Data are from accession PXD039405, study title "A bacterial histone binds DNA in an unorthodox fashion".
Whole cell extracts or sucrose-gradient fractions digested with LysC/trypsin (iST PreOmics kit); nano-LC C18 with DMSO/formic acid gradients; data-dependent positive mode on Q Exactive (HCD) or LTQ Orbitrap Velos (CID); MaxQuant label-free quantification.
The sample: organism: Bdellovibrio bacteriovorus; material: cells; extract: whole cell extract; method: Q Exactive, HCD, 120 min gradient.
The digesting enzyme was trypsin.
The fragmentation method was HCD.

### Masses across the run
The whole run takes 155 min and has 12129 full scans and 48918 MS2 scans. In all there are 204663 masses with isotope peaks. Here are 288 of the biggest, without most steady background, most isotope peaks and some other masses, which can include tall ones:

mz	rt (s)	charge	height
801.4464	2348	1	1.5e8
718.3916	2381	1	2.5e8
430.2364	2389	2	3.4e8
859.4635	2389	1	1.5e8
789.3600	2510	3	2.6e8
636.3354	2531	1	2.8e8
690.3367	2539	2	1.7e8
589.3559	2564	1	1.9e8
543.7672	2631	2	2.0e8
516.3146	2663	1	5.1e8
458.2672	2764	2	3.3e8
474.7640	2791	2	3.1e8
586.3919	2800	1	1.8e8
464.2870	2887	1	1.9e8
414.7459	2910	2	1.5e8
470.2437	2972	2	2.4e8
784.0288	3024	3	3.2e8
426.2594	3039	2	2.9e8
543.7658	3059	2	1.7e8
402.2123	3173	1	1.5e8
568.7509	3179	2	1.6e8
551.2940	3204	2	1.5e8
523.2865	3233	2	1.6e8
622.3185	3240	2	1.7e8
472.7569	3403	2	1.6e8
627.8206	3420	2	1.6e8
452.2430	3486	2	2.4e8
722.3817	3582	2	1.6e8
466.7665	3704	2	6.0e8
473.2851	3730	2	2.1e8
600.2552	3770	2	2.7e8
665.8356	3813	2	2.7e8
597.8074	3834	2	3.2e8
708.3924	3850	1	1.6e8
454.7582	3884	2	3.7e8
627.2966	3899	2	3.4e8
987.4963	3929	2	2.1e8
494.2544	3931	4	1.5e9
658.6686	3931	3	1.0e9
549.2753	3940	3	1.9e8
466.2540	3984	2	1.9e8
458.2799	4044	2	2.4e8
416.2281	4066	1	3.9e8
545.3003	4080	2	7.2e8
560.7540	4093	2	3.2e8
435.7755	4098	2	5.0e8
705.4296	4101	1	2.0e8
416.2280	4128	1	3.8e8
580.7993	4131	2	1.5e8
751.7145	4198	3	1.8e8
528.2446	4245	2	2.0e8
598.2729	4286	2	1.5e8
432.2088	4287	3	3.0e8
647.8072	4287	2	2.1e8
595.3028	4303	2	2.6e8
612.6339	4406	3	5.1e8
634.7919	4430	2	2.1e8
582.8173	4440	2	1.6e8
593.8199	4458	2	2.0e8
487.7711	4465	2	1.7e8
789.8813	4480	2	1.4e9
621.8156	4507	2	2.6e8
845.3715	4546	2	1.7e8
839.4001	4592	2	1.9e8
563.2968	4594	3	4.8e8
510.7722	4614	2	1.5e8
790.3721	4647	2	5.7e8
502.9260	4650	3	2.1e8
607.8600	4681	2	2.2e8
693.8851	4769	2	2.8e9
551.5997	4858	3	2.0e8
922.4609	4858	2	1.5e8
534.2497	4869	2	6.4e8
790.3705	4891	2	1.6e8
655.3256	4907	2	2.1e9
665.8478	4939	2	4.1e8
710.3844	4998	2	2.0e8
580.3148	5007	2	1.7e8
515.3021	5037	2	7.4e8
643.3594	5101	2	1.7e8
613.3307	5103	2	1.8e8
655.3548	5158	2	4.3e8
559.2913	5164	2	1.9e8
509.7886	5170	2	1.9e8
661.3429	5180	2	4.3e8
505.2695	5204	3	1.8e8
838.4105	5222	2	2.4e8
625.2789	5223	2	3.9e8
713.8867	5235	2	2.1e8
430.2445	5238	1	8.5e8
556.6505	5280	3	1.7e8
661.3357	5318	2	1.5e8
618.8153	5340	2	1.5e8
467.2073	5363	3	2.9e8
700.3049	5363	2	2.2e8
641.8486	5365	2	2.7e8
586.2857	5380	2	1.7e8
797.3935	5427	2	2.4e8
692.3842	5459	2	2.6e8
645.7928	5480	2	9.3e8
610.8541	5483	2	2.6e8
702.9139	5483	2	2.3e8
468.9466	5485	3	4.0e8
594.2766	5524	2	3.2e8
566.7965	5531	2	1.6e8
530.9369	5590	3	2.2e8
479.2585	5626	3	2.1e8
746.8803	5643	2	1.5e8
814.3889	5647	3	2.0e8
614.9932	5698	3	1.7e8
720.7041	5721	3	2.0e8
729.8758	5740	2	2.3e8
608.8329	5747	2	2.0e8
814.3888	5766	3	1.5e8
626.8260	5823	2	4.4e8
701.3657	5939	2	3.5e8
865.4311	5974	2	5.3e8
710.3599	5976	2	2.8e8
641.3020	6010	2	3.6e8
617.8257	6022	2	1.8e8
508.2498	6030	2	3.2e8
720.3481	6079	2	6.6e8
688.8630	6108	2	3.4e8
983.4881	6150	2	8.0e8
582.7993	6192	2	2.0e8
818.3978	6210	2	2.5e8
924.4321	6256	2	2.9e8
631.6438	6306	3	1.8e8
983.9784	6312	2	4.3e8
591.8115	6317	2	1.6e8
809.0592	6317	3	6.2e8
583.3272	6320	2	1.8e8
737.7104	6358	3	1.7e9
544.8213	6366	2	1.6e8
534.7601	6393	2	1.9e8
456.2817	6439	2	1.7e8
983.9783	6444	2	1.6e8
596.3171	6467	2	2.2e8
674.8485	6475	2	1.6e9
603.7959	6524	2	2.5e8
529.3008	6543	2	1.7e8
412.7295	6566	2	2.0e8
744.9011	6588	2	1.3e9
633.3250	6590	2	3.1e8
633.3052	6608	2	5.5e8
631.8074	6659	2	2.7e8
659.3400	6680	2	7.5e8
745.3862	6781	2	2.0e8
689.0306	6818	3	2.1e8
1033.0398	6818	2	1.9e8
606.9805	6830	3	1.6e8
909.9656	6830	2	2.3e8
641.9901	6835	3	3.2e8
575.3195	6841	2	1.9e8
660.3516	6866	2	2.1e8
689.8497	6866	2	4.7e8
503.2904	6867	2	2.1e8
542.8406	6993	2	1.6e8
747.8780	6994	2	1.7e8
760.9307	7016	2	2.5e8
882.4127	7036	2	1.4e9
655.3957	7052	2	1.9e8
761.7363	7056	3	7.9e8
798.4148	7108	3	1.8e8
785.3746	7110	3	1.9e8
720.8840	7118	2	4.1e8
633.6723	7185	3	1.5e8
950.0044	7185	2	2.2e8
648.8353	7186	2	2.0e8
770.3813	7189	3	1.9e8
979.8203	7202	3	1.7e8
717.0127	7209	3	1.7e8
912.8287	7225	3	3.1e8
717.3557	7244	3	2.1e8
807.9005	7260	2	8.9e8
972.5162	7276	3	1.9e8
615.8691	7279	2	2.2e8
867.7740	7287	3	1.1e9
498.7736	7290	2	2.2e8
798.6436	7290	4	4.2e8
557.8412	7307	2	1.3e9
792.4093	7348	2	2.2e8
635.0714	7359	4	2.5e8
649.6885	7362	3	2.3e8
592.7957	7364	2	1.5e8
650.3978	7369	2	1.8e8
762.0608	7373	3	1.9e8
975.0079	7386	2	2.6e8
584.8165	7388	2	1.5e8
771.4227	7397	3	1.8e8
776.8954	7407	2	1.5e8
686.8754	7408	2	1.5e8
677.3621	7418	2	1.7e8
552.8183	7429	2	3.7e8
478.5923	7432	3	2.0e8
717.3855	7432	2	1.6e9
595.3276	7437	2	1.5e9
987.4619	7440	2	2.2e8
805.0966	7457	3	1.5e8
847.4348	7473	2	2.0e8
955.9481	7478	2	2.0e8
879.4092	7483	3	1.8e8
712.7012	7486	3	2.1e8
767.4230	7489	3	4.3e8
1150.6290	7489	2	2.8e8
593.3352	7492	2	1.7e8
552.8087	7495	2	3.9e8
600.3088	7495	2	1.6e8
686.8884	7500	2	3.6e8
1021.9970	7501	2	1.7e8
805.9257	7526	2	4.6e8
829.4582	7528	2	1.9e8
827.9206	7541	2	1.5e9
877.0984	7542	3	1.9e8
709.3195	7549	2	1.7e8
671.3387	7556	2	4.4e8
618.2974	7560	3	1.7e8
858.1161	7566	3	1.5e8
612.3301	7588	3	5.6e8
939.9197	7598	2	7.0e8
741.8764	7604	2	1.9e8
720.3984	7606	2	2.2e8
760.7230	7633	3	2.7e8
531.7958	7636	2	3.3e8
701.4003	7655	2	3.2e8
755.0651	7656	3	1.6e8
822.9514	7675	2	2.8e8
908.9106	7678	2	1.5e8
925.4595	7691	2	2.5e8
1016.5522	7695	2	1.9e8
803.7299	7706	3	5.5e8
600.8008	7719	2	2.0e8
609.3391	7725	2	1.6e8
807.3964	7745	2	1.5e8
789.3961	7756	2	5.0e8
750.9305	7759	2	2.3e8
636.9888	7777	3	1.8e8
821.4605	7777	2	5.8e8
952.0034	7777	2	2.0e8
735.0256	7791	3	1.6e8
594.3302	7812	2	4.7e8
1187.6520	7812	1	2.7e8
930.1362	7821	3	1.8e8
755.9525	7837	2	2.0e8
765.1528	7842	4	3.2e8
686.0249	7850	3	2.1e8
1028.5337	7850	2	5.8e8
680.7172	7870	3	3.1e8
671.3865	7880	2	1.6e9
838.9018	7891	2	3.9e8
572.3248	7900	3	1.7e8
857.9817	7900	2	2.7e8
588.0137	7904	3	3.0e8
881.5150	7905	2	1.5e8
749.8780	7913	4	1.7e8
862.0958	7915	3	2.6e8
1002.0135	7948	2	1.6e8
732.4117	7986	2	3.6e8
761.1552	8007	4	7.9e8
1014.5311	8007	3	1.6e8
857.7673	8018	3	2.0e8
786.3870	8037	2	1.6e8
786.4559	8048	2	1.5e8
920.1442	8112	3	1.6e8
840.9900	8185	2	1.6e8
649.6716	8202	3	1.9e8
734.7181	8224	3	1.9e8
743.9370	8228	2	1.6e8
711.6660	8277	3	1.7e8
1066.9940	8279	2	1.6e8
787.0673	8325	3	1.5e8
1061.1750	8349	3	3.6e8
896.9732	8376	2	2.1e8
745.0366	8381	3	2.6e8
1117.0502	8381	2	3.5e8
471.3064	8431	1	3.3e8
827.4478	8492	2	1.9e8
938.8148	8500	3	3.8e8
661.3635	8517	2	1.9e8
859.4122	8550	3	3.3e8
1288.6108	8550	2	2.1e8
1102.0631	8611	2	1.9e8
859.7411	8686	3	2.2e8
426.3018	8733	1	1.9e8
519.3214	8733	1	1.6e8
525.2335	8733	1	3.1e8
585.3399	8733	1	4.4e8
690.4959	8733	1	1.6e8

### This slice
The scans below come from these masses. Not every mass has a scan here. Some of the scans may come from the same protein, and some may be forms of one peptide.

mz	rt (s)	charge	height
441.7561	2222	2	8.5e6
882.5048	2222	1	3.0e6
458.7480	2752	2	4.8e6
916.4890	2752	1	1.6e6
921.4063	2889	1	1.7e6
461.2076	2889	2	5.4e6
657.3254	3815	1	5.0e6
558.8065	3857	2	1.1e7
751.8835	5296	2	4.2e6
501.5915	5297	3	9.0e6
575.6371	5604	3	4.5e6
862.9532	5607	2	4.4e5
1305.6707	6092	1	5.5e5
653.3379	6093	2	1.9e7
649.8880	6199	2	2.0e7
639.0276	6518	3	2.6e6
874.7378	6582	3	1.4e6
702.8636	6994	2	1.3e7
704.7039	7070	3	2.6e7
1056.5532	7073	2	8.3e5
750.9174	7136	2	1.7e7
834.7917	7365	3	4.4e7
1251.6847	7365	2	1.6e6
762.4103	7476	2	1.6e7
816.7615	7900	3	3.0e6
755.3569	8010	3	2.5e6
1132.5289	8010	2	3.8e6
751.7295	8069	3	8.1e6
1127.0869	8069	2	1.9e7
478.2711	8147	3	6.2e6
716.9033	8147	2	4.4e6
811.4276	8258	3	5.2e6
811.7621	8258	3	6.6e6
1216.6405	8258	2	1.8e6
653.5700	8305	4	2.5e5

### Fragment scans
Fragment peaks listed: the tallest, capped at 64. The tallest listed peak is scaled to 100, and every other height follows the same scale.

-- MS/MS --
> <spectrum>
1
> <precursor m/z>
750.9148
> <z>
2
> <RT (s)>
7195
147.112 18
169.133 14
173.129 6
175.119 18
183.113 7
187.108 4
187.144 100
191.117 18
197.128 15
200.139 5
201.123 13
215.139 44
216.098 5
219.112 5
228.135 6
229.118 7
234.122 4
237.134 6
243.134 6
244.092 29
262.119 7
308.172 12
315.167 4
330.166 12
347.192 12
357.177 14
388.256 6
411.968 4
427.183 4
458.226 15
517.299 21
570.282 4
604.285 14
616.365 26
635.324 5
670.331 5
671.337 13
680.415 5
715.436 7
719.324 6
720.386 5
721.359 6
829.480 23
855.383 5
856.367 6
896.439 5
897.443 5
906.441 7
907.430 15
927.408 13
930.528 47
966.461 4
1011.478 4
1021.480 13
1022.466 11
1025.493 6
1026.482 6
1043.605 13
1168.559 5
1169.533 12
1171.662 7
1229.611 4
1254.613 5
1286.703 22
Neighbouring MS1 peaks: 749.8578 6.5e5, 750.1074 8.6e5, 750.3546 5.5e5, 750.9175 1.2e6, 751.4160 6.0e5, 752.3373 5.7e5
Fragment matches: y1 +K = 147.112, y3 +QI = 388.256, y4 +E = 517.299, y5 +V = 616.365, y6 +V = 715.436, y7 +N = 829.480, y8 +T = 930.528, y9 +I = 1043.605, y10 +Q = 1171.662, y11 +D = 1286.703, b2 +TI = 215.139, b3 +D = 330.166, b4 +Q = 458.226, b2-H2O = 197.128, a2 = 187.144, internal ID-CO = 201.123, internal TN = 216.098, internal ID = 229.118, internal DQ = 244.092, internal TNV = 315.167, internal IDQ = 357.177
Peptide: TIDQITNVVEQIK (confidence 99%)
Probably co-isolated: VHAISC[+57.0215]TGANLEEDVFNLVAHDHYER (4+), giving y1 = 175.119, b2 = 237.134, b3 = 308.172, y4 = 604.285, y6 = 856.367, y7 = 927.408, y8 = 1026.482

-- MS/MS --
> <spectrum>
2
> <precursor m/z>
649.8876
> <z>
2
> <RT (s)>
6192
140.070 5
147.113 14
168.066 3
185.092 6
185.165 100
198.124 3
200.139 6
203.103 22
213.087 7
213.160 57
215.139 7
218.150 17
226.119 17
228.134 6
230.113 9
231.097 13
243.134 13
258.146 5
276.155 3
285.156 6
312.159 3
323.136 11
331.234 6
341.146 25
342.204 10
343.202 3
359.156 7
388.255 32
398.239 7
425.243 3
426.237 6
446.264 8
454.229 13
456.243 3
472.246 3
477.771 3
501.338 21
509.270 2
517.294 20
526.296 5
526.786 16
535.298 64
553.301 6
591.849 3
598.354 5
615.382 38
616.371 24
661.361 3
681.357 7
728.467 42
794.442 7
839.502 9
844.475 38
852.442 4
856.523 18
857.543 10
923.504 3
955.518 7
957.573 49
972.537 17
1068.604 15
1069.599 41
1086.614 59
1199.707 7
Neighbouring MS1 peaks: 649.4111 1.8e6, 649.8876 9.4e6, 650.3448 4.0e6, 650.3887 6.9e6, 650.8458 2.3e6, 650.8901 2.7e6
Fragment matches: y1 +K = 147.113, y2 +A = 218.150, y3 +L = 331.234, y4 +G = 388.255, y5 +L = 501.338, y6 +N = 615.382, y7 +L = 728.467, y8 +Q = 856.523, y9 +T = 957.573, y10 +E = 1086.614, y11 +L = 1199.707, b2 +VL = 213.160, b3 +E = 342.204, y2-H2O = 200.139, y6-NH3 = 598.354, y8-NH3 = 839.502, y10-H2O = 1068.604, y10-NH3(2+) = 535.298, b4-H2O = 425.243, b5-H2O = 553.301, a2 = 185.165, internal LE-CO = 215.139, internal LN = 228.134, internal TQ = 230.113, internal LE = 243.134, internal NLG = 285.156, internal ETQ-H2O = 341.146, internal ETQ = 359.156, internal LNLG = 398.239
Peptide: VLETQLNLGLAK (confidence 99%)
Probably co-isolated: TEPQDIVAGLEK (2+), giving b2 = 231.097, y2 = 276.155, y4 = 446.264, y5 = 517.294, y6 = 616.371, y8 = 844.475, y9 = 972.537

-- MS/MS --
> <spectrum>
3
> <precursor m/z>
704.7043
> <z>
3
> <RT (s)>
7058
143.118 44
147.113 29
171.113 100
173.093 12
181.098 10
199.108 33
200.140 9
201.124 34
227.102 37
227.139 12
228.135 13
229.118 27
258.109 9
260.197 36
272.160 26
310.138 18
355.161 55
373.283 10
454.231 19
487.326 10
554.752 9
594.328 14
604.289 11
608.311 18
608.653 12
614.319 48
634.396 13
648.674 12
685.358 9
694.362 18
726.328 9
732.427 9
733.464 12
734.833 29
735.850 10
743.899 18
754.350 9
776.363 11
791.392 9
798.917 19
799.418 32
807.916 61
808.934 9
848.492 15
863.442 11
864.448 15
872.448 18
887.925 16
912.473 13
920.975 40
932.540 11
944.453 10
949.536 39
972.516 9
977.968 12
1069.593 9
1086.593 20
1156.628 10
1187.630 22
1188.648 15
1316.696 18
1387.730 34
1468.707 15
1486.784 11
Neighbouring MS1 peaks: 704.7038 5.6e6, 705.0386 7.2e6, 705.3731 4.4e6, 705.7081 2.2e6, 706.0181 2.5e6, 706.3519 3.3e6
Fragment matches: y1 +K = 147.113, y2 +L = 260.197, y3 +I = 373.283, y4 +N = 487.326, y5 +F = 634.396, y6 +V = 733.464, y7 +D = 848.492, y8 +T = 949.536, y9 +H = 1086.593, y10 +T = 1187.630, y10(2+) = 594.328, y11 +E = 1316.696, y12 +A = 1387.730, y12(2+) = 694.362, y13 +V = 1486.784, y13(2+) = 743.899, y14(2+) +Q = 807.916, y15(2+) +E = 872.448, y16(2+) +P = 920.975, y16(3+) = 614.319, b2 +VA = 171.113, b3 +T = 272.160, y12-H2O(2+) = 685.358, y14-H2O(2+) = 798.917, y14-NH3(2+) = 799.418, y15-H2O(2+) = 863.442, y16-NH3(2+) = 912.473, b6-H2O = 608.311, a2 = 143.118, internal AT = 173.093, internal TP-H2O = 181.098, internal TP = 199.108, internal QV-CO = 200.140, internal PE = 227.102, internal QV = 228.135, internal EQ = 258.109, internal PEQ = 355.161, internal PEQV = 454.231
Peptide: VATPEQVAETHTDVFNILK (confidence 99%)

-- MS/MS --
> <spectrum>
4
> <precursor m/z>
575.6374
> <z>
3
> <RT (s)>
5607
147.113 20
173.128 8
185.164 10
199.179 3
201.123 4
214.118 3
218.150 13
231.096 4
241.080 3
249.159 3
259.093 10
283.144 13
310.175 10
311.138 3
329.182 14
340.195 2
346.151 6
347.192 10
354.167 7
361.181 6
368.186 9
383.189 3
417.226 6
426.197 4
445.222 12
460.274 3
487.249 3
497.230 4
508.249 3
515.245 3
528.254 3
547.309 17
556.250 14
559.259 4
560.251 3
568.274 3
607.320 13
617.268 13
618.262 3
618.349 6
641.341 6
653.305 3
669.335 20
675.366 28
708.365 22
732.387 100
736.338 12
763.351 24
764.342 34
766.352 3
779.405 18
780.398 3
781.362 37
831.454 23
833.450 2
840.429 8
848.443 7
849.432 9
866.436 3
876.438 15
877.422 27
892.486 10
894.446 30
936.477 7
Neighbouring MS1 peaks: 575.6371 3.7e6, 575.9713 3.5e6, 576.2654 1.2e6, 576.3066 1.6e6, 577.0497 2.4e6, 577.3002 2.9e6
Fragment matches: y1 +K = 147.113, y2 +A = 218.150, y3 +E = 347.192, y4 +L = 460.274, y5 +S = 547.309, y6 +A = 618.349, y7 +G = 675.366, y8 +G = 732.387, y9 +V = 831.454, b7 = 781.362, b8 +L = 894.446, y2-NH3 = 201.123, y3-H2O = 329.182, b3-NH3 = 346.151, b4-NH3 = 445.222, b5-H2O = 559.259, b5-NH3 = 560.251, b6-NH3 = 617.268, b7-H2O = 763.351, b7-NH3 = 764.342, b8-H2O = 876.438, b8-NH3 = 877.422, internal VGG = 214.118, internal PHVN[+0.9840]GF = 653.305
Peptide: QPHVN[+0.9840]GFLVGGASLEAK (confidence 90%)

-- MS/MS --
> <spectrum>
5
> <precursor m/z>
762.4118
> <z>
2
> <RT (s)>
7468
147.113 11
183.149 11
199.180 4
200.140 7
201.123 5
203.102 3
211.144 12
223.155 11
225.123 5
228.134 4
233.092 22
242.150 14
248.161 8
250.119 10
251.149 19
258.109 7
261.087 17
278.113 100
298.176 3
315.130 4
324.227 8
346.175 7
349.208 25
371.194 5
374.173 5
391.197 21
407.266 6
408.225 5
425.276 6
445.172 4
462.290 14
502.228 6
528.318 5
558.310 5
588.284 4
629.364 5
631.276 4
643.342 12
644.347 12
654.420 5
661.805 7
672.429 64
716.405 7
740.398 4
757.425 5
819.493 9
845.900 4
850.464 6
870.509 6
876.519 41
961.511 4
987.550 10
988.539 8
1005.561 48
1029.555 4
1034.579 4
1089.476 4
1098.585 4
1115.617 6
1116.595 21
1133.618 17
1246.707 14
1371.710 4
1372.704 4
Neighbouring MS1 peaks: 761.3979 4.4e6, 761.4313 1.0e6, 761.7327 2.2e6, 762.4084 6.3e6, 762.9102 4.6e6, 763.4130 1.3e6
Fragment matches: y1 +K = 147.113, y2 +T = 248.161, y3 +T = 349.208, y4 +L = 462.290, y6 +PL = 672.429, y7 +F = 819.493, y8 +G = 876.519, y9 +E = 1005.561, y10 +Q = 1133.618, y11 +L = 1246.707, b2 +YN = 278.113, b3 +L = 391.197, y6-H2O = 654.420, y9-H2O = 987.550, y9-NH3 = 988.539, y10-H2O = 1115.617, y10-NH3 = 1116.595, y10-H2O(2+) = 558.310, b2-NH3 = 261.087, b3-NH3 = 374.173, b4-NH3 = 502.228, b5-NH3 = 631.276, a2 = 250.119, internal PL-CO = 183.149, internal NL-CO = 200.140, internal TT = 203.102, internal PL = 211.144, internal NL = 228.134, internal LQ = 242.150, internal QE = 258.109, internal QEG = 315.130, internal PLL = 324.227, internal LQE = 371.194, internal PLLT = 425.276
Peptide: YNLQEGFPLLTTK (confidence 99%)

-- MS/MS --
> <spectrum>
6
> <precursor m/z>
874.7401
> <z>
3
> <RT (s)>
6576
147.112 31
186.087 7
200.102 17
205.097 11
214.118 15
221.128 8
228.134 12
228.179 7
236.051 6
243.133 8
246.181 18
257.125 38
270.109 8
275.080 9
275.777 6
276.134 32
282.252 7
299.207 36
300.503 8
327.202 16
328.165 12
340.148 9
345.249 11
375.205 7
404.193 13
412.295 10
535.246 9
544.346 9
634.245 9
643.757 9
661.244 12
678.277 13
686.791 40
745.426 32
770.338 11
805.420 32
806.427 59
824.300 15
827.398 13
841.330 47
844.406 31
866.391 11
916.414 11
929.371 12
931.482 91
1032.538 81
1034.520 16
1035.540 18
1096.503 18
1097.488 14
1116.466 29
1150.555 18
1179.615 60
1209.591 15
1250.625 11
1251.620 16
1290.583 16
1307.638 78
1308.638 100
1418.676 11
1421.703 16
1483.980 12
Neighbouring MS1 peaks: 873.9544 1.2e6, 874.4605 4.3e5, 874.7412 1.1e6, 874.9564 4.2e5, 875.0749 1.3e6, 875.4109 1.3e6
Fragment matches: y1 +K = 147.112, y2 +V = 246.181, y3 +V = 345.249, y5 +AQ = 544.346, y7 +NS = 745.426, y9 +GE = 931.482, y10 +T = 1032.538, y11 +F = 1179.615, y12 +A = 1250.625, y13 +G = 1307.638, b2 +FG = 205.097, b3 +A = 276.134, b4 +Q = 404.193, b6 +NC[+57.0215] = 678.277, b7 +Y = 841.330, b9 +FQ = 1116.466, y14-NH3 = 1418.676, b6-NH3 = 661.244, b7-NH3 = 824.300, internal QG = 186.087, internal AQ = 200.102, internal QV = 228.134, internal GAQ = 257.125, internal NC[+57.0215] = 275.080, y12+i = 1251.620, y13+i = 1308.638
Peptide: FGAQNC[+57.0215]YFQAQGAFTGENSAQVVK (confidence 99%)
Probably co-isolated: VGGLLGTDQTPYGIAER (2+), giving b3 = 214.118, b4 = 327.202, y7 = 805.420, y9 = 1034.520

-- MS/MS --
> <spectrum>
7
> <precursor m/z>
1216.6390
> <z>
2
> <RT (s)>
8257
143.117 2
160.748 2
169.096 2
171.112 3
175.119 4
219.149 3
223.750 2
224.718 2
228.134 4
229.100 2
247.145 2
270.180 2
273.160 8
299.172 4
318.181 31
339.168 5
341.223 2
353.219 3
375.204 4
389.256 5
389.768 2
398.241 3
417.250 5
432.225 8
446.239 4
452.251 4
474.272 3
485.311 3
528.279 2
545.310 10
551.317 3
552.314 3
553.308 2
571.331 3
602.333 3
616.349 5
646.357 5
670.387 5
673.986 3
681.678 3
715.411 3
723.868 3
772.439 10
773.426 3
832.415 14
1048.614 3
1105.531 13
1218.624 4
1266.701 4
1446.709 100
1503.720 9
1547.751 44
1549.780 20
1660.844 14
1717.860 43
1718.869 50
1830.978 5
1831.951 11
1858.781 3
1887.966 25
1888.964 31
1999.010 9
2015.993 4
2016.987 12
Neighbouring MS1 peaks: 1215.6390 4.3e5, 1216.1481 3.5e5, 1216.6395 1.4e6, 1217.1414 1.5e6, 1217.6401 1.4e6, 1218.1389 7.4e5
Fragment matches: y1 +R = 175.119, y3 +QE = 432.225, y5 +TL = 646.357, y7 +GE = 832.415, y9 +C[+57.0215]I = 1105.531, y10 +L = 1218.624, y12 +PM = 1446.709, y12(2+) = 723.868, y13 +T = 1547.751, y14 +L = 1660.844, y15 +G = 1717.860, y16 +L = 1830.978, y18 +QG = 2015.993, b2 +VA = 171.112, b3 +F = 318.181, b4 +V = 417.250, b5 +Q = 545.310, b6 +G = 602.333, b7 +L = 715.411, b8 +G = 772.439, b18 = 1887.966, y18-NH3 = 1999.010, b5-NH3 = 528.279, a2 = 143.117, a4 = 389.256, internal FV-CO = 219.149, internal VQ = 228.134, internal PM = 229.100, internal FV = 247.145, internal QGL = 299.172, internal FVQ = 375.204, internal VQGL = 398.241, internal AFVQ = 446.239, y15+i = 1718.869, b18+i = 1888.964
Peptide: VAFVQGLGLTPMLC[+57.0215]IGETLQER (confidence 99%)

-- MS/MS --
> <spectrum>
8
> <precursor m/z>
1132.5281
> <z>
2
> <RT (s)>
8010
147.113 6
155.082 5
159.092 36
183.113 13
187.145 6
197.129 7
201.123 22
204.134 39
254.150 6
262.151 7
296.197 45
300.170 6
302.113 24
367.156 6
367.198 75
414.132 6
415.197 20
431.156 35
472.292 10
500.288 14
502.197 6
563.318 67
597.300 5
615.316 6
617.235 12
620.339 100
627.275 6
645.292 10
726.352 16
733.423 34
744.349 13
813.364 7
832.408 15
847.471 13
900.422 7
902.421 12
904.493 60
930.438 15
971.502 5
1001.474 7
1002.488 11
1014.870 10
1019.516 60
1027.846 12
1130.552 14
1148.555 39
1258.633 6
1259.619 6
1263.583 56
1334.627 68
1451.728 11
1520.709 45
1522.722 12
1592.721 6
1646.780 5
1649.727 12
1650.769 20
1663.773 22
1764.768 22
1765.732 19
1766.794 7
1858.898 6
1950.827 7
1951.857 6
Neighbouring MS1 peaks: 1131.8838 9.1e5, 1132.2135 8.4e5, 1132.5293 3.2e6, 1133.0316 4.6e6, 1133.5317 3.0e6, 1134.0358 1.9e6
Fragment matches: y1 +K = 147.113, y2 +G = 204.134, y3 +Y = 367.198, y5 +PV = 563.318, y6 +G = 620.339, y7 +L = 733.423, y8 +N = 847.471, y9 +G = 904.493, y10 +N[+0.9840] = 1019.516, y11 +E = 1148.555, y12 +D = 1263.583, y13 +A = 1334.627, y14 +W = 1520.709, y15 +E = 1649.727, y16 +D = 1764.768, y17 +W = 1950.827, b2 +VT = 201.123, b4 +IW = 500.288, b5 +D = 615.316, b6 +E = 744.349, b7 +W = 930.438, b8 +A = 1001.474, y10-NH3 = 1002.488, y11-H2O = 1130.552, b2-H2O = 183.113, b3-H2O = 296.197, b5-H2O = 597.300, b6-H2O = 726.352, a4 = 472.292, internal GP = 155.082, internal PV = 197.129, internal GPV = 254.150, internal IW = 300.170, internal WD = 302.113, internal IWD = 415.197, internal WDE = 431.156, internal WDEW = 617.235, Imm-W = 159.092
Peptide: VTIWDEWADEN[+0.9840]GNLGPVYGK (confidence 99%)

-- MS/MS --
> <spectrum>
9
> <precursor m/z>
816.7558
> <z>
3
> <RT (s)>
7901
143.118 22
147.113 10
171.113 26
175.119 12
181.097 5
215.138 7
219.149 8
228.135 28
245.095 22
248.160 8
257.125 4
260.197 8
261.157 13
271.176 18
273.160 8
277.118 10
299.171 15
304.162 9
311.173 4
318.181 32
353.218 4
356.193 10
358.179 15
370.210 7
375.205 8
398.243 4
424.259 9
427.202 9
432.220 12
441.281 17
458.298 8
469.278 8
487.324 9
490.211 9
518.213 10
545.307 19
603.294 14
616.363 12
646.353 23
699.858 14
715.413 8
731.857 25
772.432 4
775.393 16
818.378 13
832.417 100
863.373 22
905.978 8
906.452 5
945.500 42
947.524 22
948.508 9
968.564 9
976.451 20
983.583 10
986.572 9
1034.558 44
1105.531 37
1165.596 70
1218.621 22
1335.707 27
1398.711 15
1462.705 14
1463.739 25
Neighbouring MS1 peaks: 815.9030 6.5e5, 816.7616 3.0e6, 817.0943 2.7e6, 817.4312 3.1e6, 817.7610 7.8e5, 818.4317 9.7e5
Against scan 7, the neutral mass is about 15.98 Da heavier. Recurring here: that scan's b7, b8, y1, y3, y5, y7, y9 and y10. Moved by the same mass, divided by the ion's charge: scan 7's y12 to 1462.705, y12(2+) to 731.857.
Fragment matches: y1 +R = 175.119, y2 +E = 304.162, y3 +Q = 432.220, y5 +TL = 646.353, y6 +E = 775.393, y7 +G = 832.417, y8 +I = 945.500, y9 +C[+57.0215] = 1105.531, y10 +L = 1218.621, y12 +PM[+15.9949] = 1462.705, y12(2+) = 731.857, b2 +VA = 171.113, b3 +F = 318.181, b5 +VQ = 545.307, b7 +GL = 715.413, b8 +G = 772.432, b10 +LT = 986.572, y12-CH4SO = 1398.711, y12-CH4SO(2+) = 699.858, b10-H2O = 968.564, a2 = 143.118, internal LT = 215.138, internal VQ = 228.135, internal PM[+15.9949] = 245.095, internal QGL = 299.171, internal QGLG = 356.193, internal PM[+15.9949]L = 358.179, internal FVQ = 375.205, internal VQGL = 398.243, internal PM[+15.9949]LC[+57.0215] = 518.213
Peptide: VAFVQGLGLTPM[+15.9949]LC[+57.0215]IGETLQER (confidence 99%)

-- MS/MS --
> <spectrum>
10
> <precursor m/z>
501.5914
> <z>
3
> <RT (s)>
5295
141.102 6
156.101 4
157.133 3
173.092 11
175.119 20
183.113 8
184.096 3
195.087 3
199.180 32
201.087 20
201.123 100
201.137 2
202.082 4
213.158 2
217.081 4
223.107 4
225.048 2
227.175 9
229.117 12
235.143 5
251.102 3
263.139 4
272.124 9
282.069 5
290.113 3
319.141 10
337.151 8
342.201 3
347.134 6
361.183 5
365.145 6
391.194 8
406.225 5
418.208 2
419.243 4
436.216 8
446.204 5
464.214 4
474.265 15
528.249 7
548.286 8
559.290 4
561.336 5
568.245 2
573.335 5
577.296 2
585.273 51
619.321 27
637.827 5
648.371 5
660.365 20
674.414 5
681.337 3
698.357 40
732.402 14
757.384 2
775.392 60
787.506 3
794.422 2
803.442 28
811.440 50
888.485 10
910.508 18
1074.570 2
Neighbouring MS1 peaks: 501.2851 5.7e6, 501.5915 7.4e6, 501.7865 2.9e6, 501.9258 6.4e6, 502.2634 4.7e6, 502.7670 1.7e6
Fragment matches: y1 +R = 175.119, y3 +SE = 391.194, y4 +H = 528.249, y5 +G = 585.273, y6 +I = 698.357, y7 +L = 811.440, y7(2+) = 406.225, y8 +V = 910.508, y12(2+) = 637.827, b2 +DL = 229.117, y5-NH3 = 568.245, y6-NH3 = 681.337, y7-NH3 = 794.422, a2 = 201.123, internal GH = 195.087, internal GGS = 202.082, internal VL = 213.158, internal SE = 217.081, internal SY-CO = 223.107, internal YV-CO = 235.143, internal SY = 251.102, internal YV = 263.139, internal GGSY = 365.145
Peptide: DLGGSYVLIGHSER (confidence 99%)
Probably co-isolated: LLDSVIADR (2+), giving b2 = 227.175, b3 = 342.201, y3 = 361.183, y4 = 474.265, y5 = 573.335, y6 = 660.365, y7 = 775.392

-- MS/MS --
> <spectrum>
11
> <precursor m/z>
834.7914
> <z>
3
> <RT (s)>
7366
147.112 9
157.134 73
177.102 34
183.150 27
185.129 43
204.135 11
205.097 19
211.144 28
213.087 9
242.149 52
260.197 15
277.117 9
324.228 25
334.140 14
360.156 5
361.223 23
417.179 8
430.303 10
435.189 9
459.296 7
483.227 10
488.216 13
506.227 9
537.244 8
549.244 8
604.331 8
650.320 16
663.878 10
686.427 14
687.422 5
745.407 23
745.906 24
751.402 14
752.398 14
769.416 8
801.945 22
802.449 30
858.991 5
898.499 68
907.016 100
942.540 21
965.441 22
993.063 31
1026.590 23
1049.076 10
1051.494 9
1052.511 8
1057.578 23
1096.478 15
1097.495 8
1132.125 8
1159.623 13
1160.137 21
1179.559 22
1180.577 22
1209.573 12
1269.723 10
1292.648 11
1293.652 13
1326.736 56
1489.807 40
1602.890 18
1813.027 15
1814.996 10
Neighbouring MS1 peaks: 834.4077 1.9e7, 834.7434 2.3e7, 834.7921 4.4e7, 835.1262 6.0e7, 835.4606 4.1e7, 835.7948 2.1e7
Fragment matches: y1 +K = 147.112, y2 +I = 260.197, y4 +GL = 430.303, y7 +NAA = 686.427, y9 +PD = 898.499, y10 +K = 1026.590, y13 +GSV = 1269.723, y14 +G = 1326.736, y14(2+) = 663.878, y15 +Y = 1489.807, y15(2+) = 745.407, y16 +L = 1602.890, y16(2+) = 801.945, y18 +PI = 1813.027, y18(2+) = 907.016, y19(2+) +A = 942.540, y20(2+) +T = 993.063, y21(2+) +E = 1057.578, y23(2+) +GF = 1159.623, b2 +AL = 185.129, b3 +G = 242.149, y21-NH3(2+) = 1049.076, a2 = 157.134, internal GF-CO = 177.102, internal PI-CO = 183.150, internal GF = 205.097, internal PI = 211.144, internal PD = 213.087, internal FE = 277.117, internal PIL = 324.228, internal GFE = 334.140, internal GFET = 435.189, y15(2+)+i = 745.906, y16(2+)+i = 802.449
Peptide: ALGFETAPILYGGSVKPDNAAGLIK (confidence 99%)

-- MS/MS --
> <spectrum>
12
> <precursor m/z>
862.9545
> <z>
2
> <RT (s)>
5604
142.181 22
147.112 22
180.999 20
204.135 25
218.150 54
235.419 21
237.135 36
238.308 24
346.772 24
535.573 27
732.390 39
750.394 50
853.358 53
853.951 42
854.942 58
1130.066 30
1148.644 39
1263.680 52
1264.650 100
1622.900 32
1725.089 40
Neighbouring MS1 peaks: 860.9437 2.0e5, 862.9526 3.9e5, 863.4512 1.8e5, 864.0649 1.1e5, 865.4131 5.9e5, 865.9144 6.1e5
The same neutral mass as scan 4, at another charge and at about the same time. Recurring here: that scan's y1, y2 and y8.
Fragment matches: y1 +K = 147.112, y2 +A = 218.150, y8 = 732.390, y12 = 1148.644, y13 +N[+0.9840] = 1263.680, y15(2+) +HV = 750.394, parent-H2O(2+) = 853.951
Peptide: QPHVN[+0.9840]GFLVGGASLEAK (confidence 60%)

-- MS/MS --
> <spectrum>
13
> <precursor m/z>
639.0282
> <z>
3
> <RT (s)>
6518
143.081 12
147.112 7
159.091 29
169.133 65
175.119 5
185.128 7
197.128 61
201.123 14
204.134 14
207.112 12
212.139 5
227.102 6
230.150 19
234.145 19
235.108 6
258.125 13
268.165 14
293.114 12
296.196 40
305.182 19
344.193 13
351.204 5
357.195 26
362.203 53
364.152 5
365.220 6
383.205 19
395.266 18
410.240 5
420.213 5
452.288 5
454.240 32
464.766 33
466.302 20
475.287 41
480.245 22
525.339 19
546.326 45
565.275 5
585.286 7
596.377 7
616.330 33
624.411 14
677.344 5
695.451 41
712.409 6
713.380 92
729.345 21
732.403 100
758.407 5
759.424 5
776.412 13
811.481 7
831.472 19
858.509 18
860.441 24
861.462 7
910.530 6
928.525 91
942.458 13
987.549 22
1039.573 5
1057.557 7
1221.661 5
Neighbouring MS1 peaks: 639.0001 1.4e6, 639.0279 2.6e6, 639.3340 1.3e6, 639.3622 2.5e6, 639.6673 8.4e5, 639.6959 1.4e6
Fragment matches: y1 +K = 147.112, y2 +G = 204.134, y3 +T = 305.182, y4 +G = 362.203, y5 +I = 475.287, y6 +A = 546.326, y7 +W = 732.403, y8 +V = 831.472, y9 +P = 928.525, y9(2+) = 464.766, b2 +TK = 230.150, b5 +PVV = 525.339, b6 +V = 624.411, b7 +A = 695.451, b8 +Y = 858.509, b9 +E = 987.549, y4-H2O = 344.193, b2-H2O = 212.139, internal PV-CO = 169.133, internal AI = 185.128, internal PV = 197.128, internal AY-CO = 207.112, internal EP = 227.102, internal AY = 235.108, internal WA = 258.125, internal YE = 293.114, internal PVV = 296.196, internal AYE = 364.152, internal PVW = 383.205, internal PVVV = 395.266, internal PVVVA = 466.302, Imm-W = 159.091
Peptide: TKPVVVAYEPVWAIGTGK (confidence 99%)
Probably co-isolated: AAAPVATASSDIFPPVADSK (3+), giving b2 = 143.081, y2 = 234.145, b5 = 410.240, y6 = 616.330, y7 = 713.380, b11 = 942.458

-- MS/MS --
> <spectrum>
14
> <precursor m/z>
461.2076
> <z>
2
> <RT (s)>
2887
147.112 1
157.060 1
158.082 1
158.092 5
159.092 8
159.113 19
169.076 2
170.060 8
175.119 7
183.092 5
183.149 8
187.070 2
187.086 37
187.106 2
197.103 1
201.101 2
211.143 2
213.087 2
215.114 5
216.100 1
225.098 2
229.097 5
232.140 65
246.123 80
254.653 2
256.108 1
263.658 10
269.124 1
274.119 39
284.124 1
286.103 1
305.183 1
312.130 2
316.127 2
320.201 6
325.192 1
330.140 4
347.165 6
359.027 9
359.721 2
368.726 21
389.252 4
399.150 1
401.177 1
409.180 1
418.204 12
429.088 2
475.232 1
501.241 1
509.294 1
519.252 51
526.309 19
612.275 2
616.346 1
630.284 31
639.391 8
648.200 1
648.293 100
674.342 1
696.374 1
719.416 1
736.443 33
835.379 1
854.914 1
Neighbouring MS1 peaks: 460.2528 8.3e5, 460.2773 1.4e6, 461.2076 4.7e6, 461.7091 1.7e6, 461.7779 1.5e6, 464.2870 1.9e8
Fragment matches: y1 +R = 175.119, y2 +G = 232.140, y3 +D = 347.165, y4 +A = 418.204, y5 +T = 519.252, y6 +E = 648.293, b2 +SW = 274.119, y1-NH3 = 158.092, y2-NH3 = 215.114, y3-NH3 = 330.140, y4-NH3 = 401.177, y5-H2O = 501.241, y6-H2O = 630.284, y7-NH3(2+) = 409.180, b2-H2O = 256.108, a2 = 246.123, internal AD = 187.070, internal WE = 316.127, Imm-W = 159.092
Peptide: SWETADGR (confidence 99%)
Probably co-isolated: SVPLHTLR (2+), giving b2 = 187.106, y3 = 389.252, y4 = 526.309, y5 = 639.391, y6 = 736.443

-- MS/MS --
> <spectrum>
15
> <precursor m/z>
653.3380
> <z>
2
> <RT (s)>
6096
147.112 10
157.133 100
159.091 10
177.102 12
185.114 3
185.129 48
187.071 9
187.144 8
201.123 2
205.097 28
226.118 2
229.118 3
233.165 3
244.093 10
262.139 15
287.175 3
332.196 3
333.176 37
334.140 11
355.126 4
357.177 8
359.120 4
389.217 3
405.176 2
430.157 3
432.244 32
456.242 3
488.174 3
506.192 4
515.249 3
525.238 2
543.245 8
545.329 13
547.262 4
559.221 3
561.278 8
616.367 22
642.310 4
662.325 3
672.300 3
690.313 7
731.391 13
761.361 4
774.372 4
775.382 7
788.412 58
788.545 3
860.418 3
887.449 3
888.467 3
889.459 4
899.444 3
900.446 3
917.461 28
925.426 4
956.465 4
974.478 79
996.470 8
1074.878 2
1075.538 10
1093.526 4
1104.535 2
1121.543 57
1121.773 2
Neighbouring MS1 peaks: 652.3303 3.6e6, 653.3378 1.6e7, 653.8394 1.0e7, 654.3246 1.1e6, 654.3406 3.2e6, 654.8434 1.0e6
Fragment matches: y1 +K = 147.112, y2 +D = 262.139, y3 +A = 333.176, y4 +V = 432.244, y5 +L = 545.329, y6 +A = 616.367, y7 +D = 731.391, y8 +G = 788.412, y9 +E = 917.461, y10 +G = 974.478, y11 +F = 1121.543, y11(2+) = 561.278, b2 +AI = 185.129, b3 +F = 332.196, b4 +G = 389.217, b7 +EGD = 690.313, y9-H2O = 899.444, y10-H2O = 956.465, b7-H2O = 672.300, a2 = 157.133, internal FG-CO = 177.102, internal GE = 187.071, internal FG = 205.097, internal GEG = 244.093, internal FGE = 334.140, internal GDAL = 357.177, internal GEGD = 359.120
Peptide: AIFGEGDALVADK (confidence 99%)

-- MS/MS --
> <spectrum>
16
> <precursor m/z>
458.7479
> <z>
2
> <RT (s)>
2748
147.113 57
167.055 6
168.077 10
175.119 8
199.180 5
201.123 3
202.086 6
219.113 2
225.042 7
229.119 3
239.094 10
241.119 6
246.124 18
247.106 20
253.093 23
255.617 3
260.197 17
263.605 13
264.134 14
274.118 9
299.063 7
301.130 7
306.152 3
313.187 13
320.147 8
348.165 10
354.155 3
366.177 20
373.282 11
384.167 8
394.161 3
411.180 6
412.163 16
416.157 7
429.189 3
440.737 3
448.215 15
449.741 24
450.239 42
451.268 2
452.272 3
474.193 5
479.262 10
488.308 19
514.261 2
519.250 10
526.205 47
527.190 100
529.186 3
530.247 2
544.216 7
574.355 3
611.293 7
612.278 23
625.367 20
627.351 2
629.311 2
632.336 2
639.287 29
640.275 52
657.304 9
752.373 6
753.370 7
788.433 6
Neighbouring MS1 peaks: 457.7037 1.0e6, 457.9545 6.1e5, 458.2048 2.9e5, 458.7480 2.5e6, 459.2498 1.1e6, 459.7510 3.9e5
Fragment matches: y1 +K = 147.113, y2 +I = 260.197, y3 +L = 373.282, y4 +D = 488.308, y5 +H = 625.367, y5(2+) = 313.187, y6 +Y = 788.433, b3 +QYH = 429.189, b4 +D = 544.216, b5 +L = 657.304, b2-H2O = 274.118, b3-H2O = 411.180, b3-NH3 = 412.163, b4-H2O = 526.205, b4-NH3 = 527.190, b4-H2O(2+) = 263.605, b5-H2O = 639.287, b5-NH3 = 640.275, b5-H2O(2+) = 320.147, b6-H2O = 752.373, a2 = 264.134, parent-H2O(2+) = 449.741, parent-NH3(2+) = 450.239, internal DL-CO = 201.123, internal DL = 229.119, internal HD = 253.093, internal YH = 301.130, internal HDL = 366.177, internal YHD = 416.157, internal HDLI = 479.262
Peptide: QYHDLIK (confidence 99%)
Probably co-isolated: KQEQINLASGER (3+), giving y1 = 175.119, y4 = 448.215, b4 = 514.261, y5 = 519.250, b5 = 627.351, y6 = 632.336

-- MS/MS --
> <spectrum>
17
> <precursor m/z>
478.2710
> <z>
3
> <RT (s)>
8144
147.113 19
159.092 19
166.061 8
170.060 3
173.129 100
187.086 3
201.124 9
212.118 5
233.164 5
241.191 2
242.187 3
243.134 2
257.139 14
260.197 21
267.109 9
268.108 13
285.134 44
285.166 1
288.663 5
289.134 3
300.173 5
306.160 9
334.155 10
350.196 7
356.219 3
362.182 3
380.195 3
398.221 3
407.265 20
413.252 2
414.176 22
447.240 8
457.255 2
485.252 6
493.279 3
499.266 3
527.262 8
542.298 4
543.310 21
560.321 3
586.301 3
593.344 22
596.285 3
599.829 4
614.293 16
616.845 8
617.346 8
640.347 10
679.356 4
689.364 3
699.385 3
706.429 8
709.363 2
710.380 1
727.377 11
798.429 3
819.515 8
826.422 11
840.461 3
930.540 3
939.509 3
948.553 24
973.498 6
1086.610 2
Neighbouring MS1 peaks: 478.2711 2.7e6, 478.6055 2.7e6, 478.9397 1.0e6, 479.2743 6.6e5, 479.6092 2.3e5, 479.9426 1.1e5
Fragment matches: y1 +K = 147.113, y2 +L = 260.197, y3 +F = 407.265, y4 +W = 593.344, y5 +L = 706.429, y6 +L = 819.515, y7 +E = 948.553, y8(2+) +H = 543.310, y9(2+) +F = 616.845, b2 +SI = 201.124, b4 +FH = 485.252, b5 +E = 614.293, b6 +L = 727.377, b7 +L = 840.461, y2-H2O = 242.187, y4-NH3(2+) = 288.663, y7-H2O = 930.540, b5-H2O = 596.285, b6-H2O = 709.363, a2 = 173.129, a4 = 457.255, a5 = 586.301, a6 = 699.385, internal EL = 243.134, internal FH-CO = 257.139, internal HE = 267.109, internal FH = 285.134, internal LW = 300.173, internal WF-CO = 306.160, internal WF = 334.155, internal ELL = 356.219, internal HEL-H2O = 362.182, internal HEL = 380.195, internal IFH = 398.221, internal LLW = 413.252, internal FHE = 414.176, internal LWF = 447.240, internal HELL = 493.279, internal IFHE = 527.262, internal ELLW = 542.298, internal LLWF = 560.321, Imm-W = 159.092, y9(2+)+i = 617.346
Peptide: SIFHELLWFLK (confidence 99%)

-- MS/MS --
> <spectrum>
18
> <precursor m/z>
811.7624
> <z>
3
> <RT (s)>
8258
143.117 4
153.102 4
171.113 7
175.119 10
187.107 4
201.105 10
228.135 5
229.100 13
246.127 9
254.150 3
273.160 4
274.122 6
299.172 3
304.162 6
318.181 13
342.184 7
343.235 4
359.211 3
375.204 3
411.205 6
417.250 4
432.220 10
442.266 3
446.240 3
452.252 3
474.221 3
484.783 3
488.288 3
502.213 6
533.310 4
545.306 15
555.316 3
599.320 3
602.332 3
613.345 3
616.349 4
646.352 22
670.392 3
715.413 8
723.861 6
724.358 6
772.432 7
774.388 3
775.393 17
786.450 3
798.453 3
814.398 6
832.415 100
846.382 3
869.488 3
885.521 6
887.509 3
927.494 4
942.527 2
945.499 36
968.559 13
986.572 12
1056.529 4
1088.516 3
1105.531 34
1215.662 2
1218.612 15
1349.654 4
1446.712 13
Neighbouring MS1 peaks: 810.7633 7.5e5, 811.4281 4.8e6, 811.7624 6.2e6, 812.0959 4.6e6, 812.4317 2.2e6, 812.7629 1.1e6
Fragment matches: y1 +R = 175.119, y2 +E = 304.162, y3 +Q = 432.220, y5 +TL = 646.352, y6 +E = 775.393, y7 +G = 832.415, y8 +I = 945.499, y9 +C[+57.0215] = 1105.531, y10 +L = 1218.612, y11 +M = 1349.654, y12 +P = 1446.712, y12(2+) = 723.861, y13(2+) +T = 774.388, b2 +VA = 171.113, b3 +F = 318.181, b4 +V = 417.250, b5 +Q = 545.306, b6 +G = 602.332, b7 +L = 715.413, b8 +G = 772.432, b9 +L = 885.521, b10 +T = 986.572, y7-H2O = 814.398, y8-H2O = 927.494, y9-NH3 = 1088.516, b2-H2O = 153.102, b10-H2O = 968.559, a2 = 143.117, internal PM-CO = 201.105, internal VQ = 228.135, internal PM = 229.100, internal LC[+57.0215]-CO = 246.127, internal LC[+57.0215] = 274.122, internal QGL = 299.172, internal PML = 342.184, internal FVQ = 375.204, internal AFVQ = 446.240, internal PMLC[+57.0215] = 502.213, y12(2+)+i = 724.358
Peptide: VAFVQGLGLTPMLC[+57.0215]IGETLQER isolated at M+1 (confidence 99%)

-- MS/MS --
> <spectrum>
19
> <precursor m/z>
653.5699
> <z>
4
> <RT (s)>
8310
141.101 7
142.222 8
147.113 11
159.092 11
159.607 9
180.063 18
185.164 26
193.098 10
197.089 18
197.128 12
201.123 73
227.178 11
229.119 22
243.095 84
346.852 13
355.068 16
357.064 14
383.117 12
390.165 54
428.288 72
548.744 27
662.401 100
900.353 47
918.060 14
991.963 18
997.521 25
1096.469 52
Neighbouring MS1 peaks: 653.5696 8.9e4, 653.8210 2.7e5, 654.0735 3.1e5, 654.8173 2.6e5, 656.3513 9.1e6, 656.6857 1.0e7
Fragment matches: y1 +K = 147.113, y4 +PAI = 428.288, y6 +PH = 662.401, y9 +GYD = 997.521, b2 +DL = 229.119, a2 = 201.123
Peptide: DLFDFTYEDIEIIGYDPHPAIK (confidence 60%)

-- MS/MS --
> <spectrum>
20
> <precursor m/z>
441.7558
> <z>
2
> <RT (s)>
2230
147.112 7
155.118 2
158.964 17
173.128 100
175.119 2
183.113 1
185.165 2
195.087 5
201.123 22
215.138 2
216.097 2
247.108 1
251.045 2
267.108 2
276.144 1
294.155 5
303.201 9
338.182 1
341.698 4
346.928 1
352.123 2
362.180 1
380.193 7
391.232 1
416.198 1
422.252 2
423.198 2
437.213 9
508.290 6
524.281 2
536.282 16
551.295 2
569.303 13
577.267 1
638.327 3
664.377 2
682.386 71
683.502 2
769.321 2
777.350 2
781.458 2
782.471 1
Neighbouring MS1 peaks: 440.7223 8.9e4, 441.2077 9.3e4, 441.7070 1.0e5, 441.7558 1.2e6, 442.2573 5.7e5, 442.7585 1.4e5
Fragment matches: y1 +K = 147.112, y3 +GV = 303.201, y5 +EH = 569.303, y6 +L = 682.386, y6(2+) = 341.698, y7 +V = 781.458, y7(2+) = 391.232, b2 +TV = 201.123, y4-H2O = 422.252, y5-H2O = 551.295, y6-H2O = 664.377, b2-H2O = 183.113, a2 = 173.128, internal HG = 195.087, internal EH = 267.108, internal HGV = 294.155, internal LEH-H2O = 362.180, internal LEH = 380.193, internal EHGV = 423.198, internal LEHG = 437.213
Peptide: TVLEHGVK (confidence 99%)

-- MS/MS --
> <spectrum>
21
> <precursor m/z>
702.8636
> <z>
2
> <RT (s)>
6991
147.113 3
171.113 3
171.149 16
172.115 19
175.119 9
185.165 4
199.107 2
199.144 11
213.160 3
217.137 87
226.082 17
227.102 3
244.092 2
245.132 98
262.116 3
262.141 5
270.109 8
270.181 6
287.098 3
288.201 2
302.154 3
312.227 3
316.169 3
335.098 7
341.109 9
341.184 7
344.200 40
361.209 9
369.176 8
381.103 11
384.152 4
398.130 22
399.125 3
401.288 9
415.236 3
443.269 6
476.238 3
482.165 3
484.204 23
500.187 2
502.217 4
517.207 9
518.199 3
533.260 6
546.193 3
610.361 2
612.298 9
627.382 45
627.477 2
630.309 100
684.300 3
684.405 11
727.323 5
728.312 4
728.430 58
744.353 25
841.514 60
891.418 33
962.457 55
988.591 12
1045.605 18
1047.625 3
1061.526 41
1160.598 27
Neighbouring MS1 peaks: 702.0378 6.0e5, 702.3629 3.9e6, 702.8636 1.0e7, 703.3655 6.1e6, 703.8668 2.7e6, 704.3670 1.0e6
Fragment matches: y1 +K = 147.113, y2 +D = 262.141, y3 +V = 361.209, y4 +D = 476.238, y5 +G = 533.260, y6 +P = 630.309, y7 +N = 744.353, y8 +F = 891.418, y9 +A = 962.457, y10 +V = 1061.526, y11 +V = 1160.598, b2 +ML = 245.132, b3 +V = 344.200, b4 +V = 443.269, y6-H2O = 612.298, y7-NH3 = 727.323, a2 = 217.137, internal VA = 171.113, internal VV-CO = 171.149, internal LV-CO = 185.165, internal VV = 199.144, internal LV = 213.160, internal FN = 262.116, internal PGD = 270.109, internal VVA = 270.181, internal LVV = 312.227, internal PGDV = 369.176, internal NPGD = 384.152, internal PGDVD = 484.204
Peptide: MLVVAFNPGDVDK (confidence 99%)

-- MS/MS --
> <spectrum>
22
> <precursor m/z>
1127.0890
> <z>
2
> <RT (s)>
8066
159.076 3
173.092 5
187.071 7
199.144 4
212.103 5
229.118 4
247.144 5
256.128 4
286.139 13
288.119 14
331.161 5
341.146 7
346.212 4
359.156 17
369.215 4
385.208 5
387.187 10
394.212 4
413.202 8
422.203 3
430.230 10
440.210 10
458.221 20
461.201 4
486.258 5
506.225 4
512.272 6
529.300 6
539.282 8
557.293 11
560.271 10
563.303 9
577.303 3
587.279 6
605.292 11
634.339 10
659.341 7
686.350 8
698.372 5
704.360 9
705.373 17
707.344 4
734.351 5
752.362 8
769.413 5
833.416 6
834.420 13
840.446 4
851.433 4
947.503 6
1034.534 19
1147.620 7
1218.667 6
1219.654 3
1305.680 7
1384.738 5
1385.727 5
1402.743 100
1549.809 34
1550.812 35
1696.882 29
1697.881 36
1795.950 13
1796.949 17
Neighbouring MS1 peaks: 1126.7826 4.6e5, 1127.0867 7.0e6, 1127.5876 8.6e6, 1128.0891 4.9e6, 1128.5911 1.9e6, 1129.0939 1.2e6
Fragment matches: y5 = 563.303, y6 +A = 634.339, y7 +A = 705.373, y8 +E = 834.420, y9 +L = 947.503, y10 +S = 1034.534, y11 +I = 1147.620, y12 +A = 1218.667, y13 +S = 1305.680, y14 +P = 1402.743, y15 +F = 1549.809, y16 +F = 1696.882, y17 +V = 1795.950, b2 +AT = 173.092, b4 +GE = 359.156, b5 +V = 458.221, b6 +V = 557.293, b7 +F = 704.360, b8 +F = 851.433, y14-H2O = 1384.738, b3-H2O = 212.103, b4-H2O = 341.146, b5-H2O = 440.210, b6-H2O = 539.282, b7-H2O = 686.350, b8-H2O = 833.416, a4 = 331.161, a5 = 430.230, a6 = 529.300, internal TG = 159.076, internal GE = 187.071, internal VV = 199.144, internal EV = 229.118, internal VF = 247.144, internal PSA = 256.128, internal GEV = 286.139, internal TGE = 288.119, internal VVF = 346.212, internal PSAI = 369.215, internal GEVV = 385.208, internal TGEV = 387.187, internal VFF = 394.212, y15+i = 1550.812, y16+i = 1697.881, y17+i = 1796.949
Peptide: ATGEVVFFPSAISLEAASESLK (confidence 99%)

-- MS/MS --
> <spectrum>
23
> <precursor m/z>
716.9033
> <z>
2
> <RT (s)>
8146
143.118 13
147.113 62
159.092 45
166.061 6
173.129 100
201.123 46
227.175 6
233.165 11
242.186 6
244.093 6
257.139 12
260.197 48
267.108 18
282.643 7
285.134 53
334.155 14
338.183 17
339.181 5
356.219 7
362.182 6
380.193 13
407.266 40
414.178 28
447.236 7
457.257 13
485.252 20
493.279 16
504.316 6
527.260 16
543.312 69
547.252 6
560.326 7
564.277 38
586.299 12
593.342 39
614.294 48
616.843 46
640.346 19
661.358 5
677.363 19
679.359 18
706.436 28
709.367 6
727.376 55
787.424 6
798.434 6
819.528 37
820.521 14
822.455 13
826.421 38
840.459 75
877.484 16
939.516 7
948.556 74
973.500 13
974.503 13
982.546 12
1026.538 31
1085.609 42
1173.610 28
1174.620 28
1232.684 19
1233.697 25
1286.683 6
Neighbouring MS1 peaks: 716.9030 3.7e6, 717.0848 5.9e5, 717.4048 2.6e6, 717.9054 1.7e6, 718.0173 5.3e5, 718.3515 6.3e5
The same neutral mass as scan 17, at another charge and at about the same time. The peaks in common include that scan's y1, y2, y3, y4, y5, y7, y8(2+) and y9(2+).
Fragment matches: y1 +K = 147.113, y2 +L = 260.197, y3 +F = 407.266, y4 +W = 593.342, y5 +L = 706.436, y7 +EL = 948.556, y8 +H = 1085.609, y8(2+) = 543.312, y9 +F = 1232.684, y9(2+) = 616.843, b2 +SI = 201.123, b4 +FH = 485.252, b5 +E = 614.294, b6 +L = 727.376, b7 +L = 840.459, b8 +W = 1026.538, b9 +F = 1173.610, b10 +L = 1286.683, y2-H2O = 242.186, b6-H2O = 709.367, b7-H2O = 822.455, a2 = 173.129, a4 = 457.257, a5 = 586.299, internal LL = 227.175, internal FH-CO = 257.139, internal HE = 267.108, internal FH = 285.134, internal WF = 334.155, internal ELL = 356.219, internal HEL-H2O = 362.182, internal HEL = 380.193, internal FHE = 414.178, internal LWF = 447.236, internal HELL = 493.279, internal IFHE = 527.260, internal LLWF = 560.326, Imm-W = 159.092, b9+i = 1174.620, y9+i = 1233.697
Peptide: SIFHELLWFLK (confidence 99%)

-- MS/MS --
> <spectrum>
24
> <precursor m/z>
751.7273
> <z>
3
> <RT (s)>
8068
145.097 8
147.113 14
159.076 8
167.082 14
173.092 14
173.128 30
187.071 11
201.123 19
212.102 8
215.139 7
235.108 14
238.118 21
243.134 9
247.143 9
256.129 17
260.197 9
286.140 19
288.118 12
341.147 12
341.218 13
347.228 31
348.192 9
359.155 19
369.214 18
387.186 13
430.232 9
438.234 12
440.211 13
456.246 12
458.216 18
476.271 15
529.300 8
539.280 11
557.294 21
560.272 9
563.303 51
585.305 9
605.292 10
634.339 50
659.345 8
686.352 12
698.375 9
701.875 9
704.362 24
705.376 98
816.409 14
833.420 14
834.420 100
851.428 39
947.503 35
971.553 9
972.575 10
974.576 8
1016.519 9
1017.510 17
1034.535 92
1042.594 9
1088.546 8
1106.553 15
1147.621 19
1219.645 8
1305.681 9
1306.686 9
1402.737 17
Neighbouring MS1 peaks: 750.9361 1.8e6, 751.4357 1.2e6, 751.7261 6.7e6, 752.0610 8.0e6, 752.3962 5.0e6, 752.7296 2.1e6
Same neutral mass as scan 22, in a different charge state and at about the same time. Shared peaks include scan 22's y6, y7, y8, y9, y10, y11, y13 and y14.
Fragment matches: y1 +K = 147.113, y2 +L = 260.197, y3 +S = 347.228, y4 +E = 476.271, y5 +S = 563.303, y6 +A = 634.339, y7 +A = 705.376, y8 +E = 834.420, y9 +L = 947.503, y10 +S = 1034.535, y11 +I = 1147.621, y13 +SA = 1305.681, y14 +P = 1402.737, y14(2+) = 701.875, b2 +AT = 173.092, b4 +GE = 359.155, b6 +VV = 557.294, b7 +F = 704.362, b8 +F = 851.428, b11 +PSA = 1106.553, b12 +I = 1219.645, y8-H2O = 816.409, y10-H2O = 1016.519, b3-H2O = 212.102, b4-H2O = 341.147, b5-H2O = 440.211, b6-H2O = 539.280, b7-H2O = 686.352, b8-H2O = 833.420, b10-H2O = 1017.510, b11-H2O = 1088.546, a2 = 145.097, a6 = 529.300, internal TG = 159.076, internal IS-CO = 173.128, internal GE = 187.071, internal IS = 201.123, internal LE-CO = 215.139, internal PSA-H2O = 238.118, internal LE = 243.134, internal VF = 247.143, internal PSA = 256.129, internal GEV = 286.140, internal TGE = 288.118, internal PSAI = 369.214, internal TGEV = 387.186, internal PSAIS = 456.246, y13+i = 1306.686
Peptide: ATGEVVFFPSAISLEAASESLK (confidence 99%)

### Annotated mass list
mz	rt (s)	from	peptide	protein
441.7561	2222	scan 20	TVLEHGVK	thyA
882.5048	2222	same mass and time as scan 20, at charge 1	TVLEHGVK	thyA
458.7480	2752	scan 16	QYHDLIK	thyA
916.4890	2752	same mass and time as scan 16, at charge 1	QYHDLIK	thyA
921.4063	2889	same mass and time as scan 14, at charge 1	SWETADGR	thyA
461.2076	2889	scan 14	SWETADGR	thyA
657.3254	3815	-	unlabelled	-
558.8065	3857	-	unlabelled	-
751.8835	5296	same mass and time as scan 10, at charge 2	DLGGSYVLIGHSER	tpiA
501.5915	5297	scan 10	DLGGSYVLIGHSER	tpiA
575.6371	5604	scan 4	QPHVN[+0.9840]GFLVGGASLEAK	tpiA
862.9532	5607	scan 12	QPHVN[+0.9840]GFLVGGASLEAK (uncertain)	tpiA, if the peptide is right
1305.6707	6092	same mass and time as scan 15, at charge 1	AIFGEGDALVADK	tpiA
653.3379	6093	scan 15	AIFGEGDALVADK	tpiA
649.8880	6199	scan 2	VLETQLNLGLAK	tpiA
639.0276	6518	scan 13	TKPVVVAYEPVWAIGTGK	tpiA
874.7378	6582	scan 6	FGAQNC[+57.0215]YFQAQGAFTGENSAQVVK	tpiA
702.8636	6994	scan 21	MLVVAFNPGDVDK	thyA
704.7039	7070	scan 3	VATPEQVAETHTDVFNILK	tpiA
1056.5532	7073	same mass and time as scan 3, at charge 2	VATPEQVAETHTDVFNILK	tpiA
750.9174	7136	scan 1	TIDQITNVVEQIK	thyA
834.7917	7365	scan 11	ALGFETAPILYGGSVKPDNAAGLIK	tpiA
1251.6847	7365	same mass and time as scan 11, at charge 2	ALGFETAPILYGGSVKPDNAAGLIK	tpiA
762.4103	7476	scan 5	YNLQEGFPLLTTK	thyA
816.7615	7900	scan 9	VAFVQGLGLTPM[+15.9949]LC[+57.0215]IGETLQER	tpiA
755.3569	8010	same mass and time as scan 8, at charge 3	VTIWDEWADEN[+0.9840]GNLGPVYGK	thyA
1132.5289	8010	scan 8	VTIWDEWADEN[+0.9840]GNLGPVYGK	thyA
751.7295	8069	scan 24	ATGEVVFFPSAISLEAASESLK	tpiA
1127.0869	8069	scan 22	ATGEVVFFPSAISLEAASESLK	tpiA
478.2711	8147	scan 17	SIFHELLWFLK	thyA
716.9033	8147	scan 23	SIFHELLWFLK	thyA
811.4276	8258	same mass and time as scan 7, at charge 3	VAFVQGLGLTPMLC[+57.0215]IGETLQER	tpiA
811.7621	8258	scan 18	VAFVQGLGLTPMLC[+57.0215]IGETLQER isolated at M+1	tpiA
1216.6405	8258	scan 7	VAFVQGLGLTPMLC[+57.0215]IGETLQER	tpiA
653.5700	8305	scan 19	DLFDFTYEDIEIIGYDPHPAIK (uncertain)	thyA, if the peptide is right

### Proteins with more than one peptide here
- Scans 1, 5, 8, 14, 16, 17, 20, 21 and 23: 8 peptides of Thymidylate synthase (thyA, Q6MID2). These scans cover residues 3-17, 36-48, 54-64, 77-96, 100-120 and 128-140 of its 264 residues. Scan 19 may belong here too.
- Scans 2, 3, 4, 6, 7, 9, 10, 11, 13, 15, 18, 22 and 24: 10 peptides of Triosephosphate isomerase (tpiA, Q6MP18). These scans cover residues 32-53, 59-96, 98-132, 140-151 and 155-233 of its 241 residues. Scan 12 may belong here too.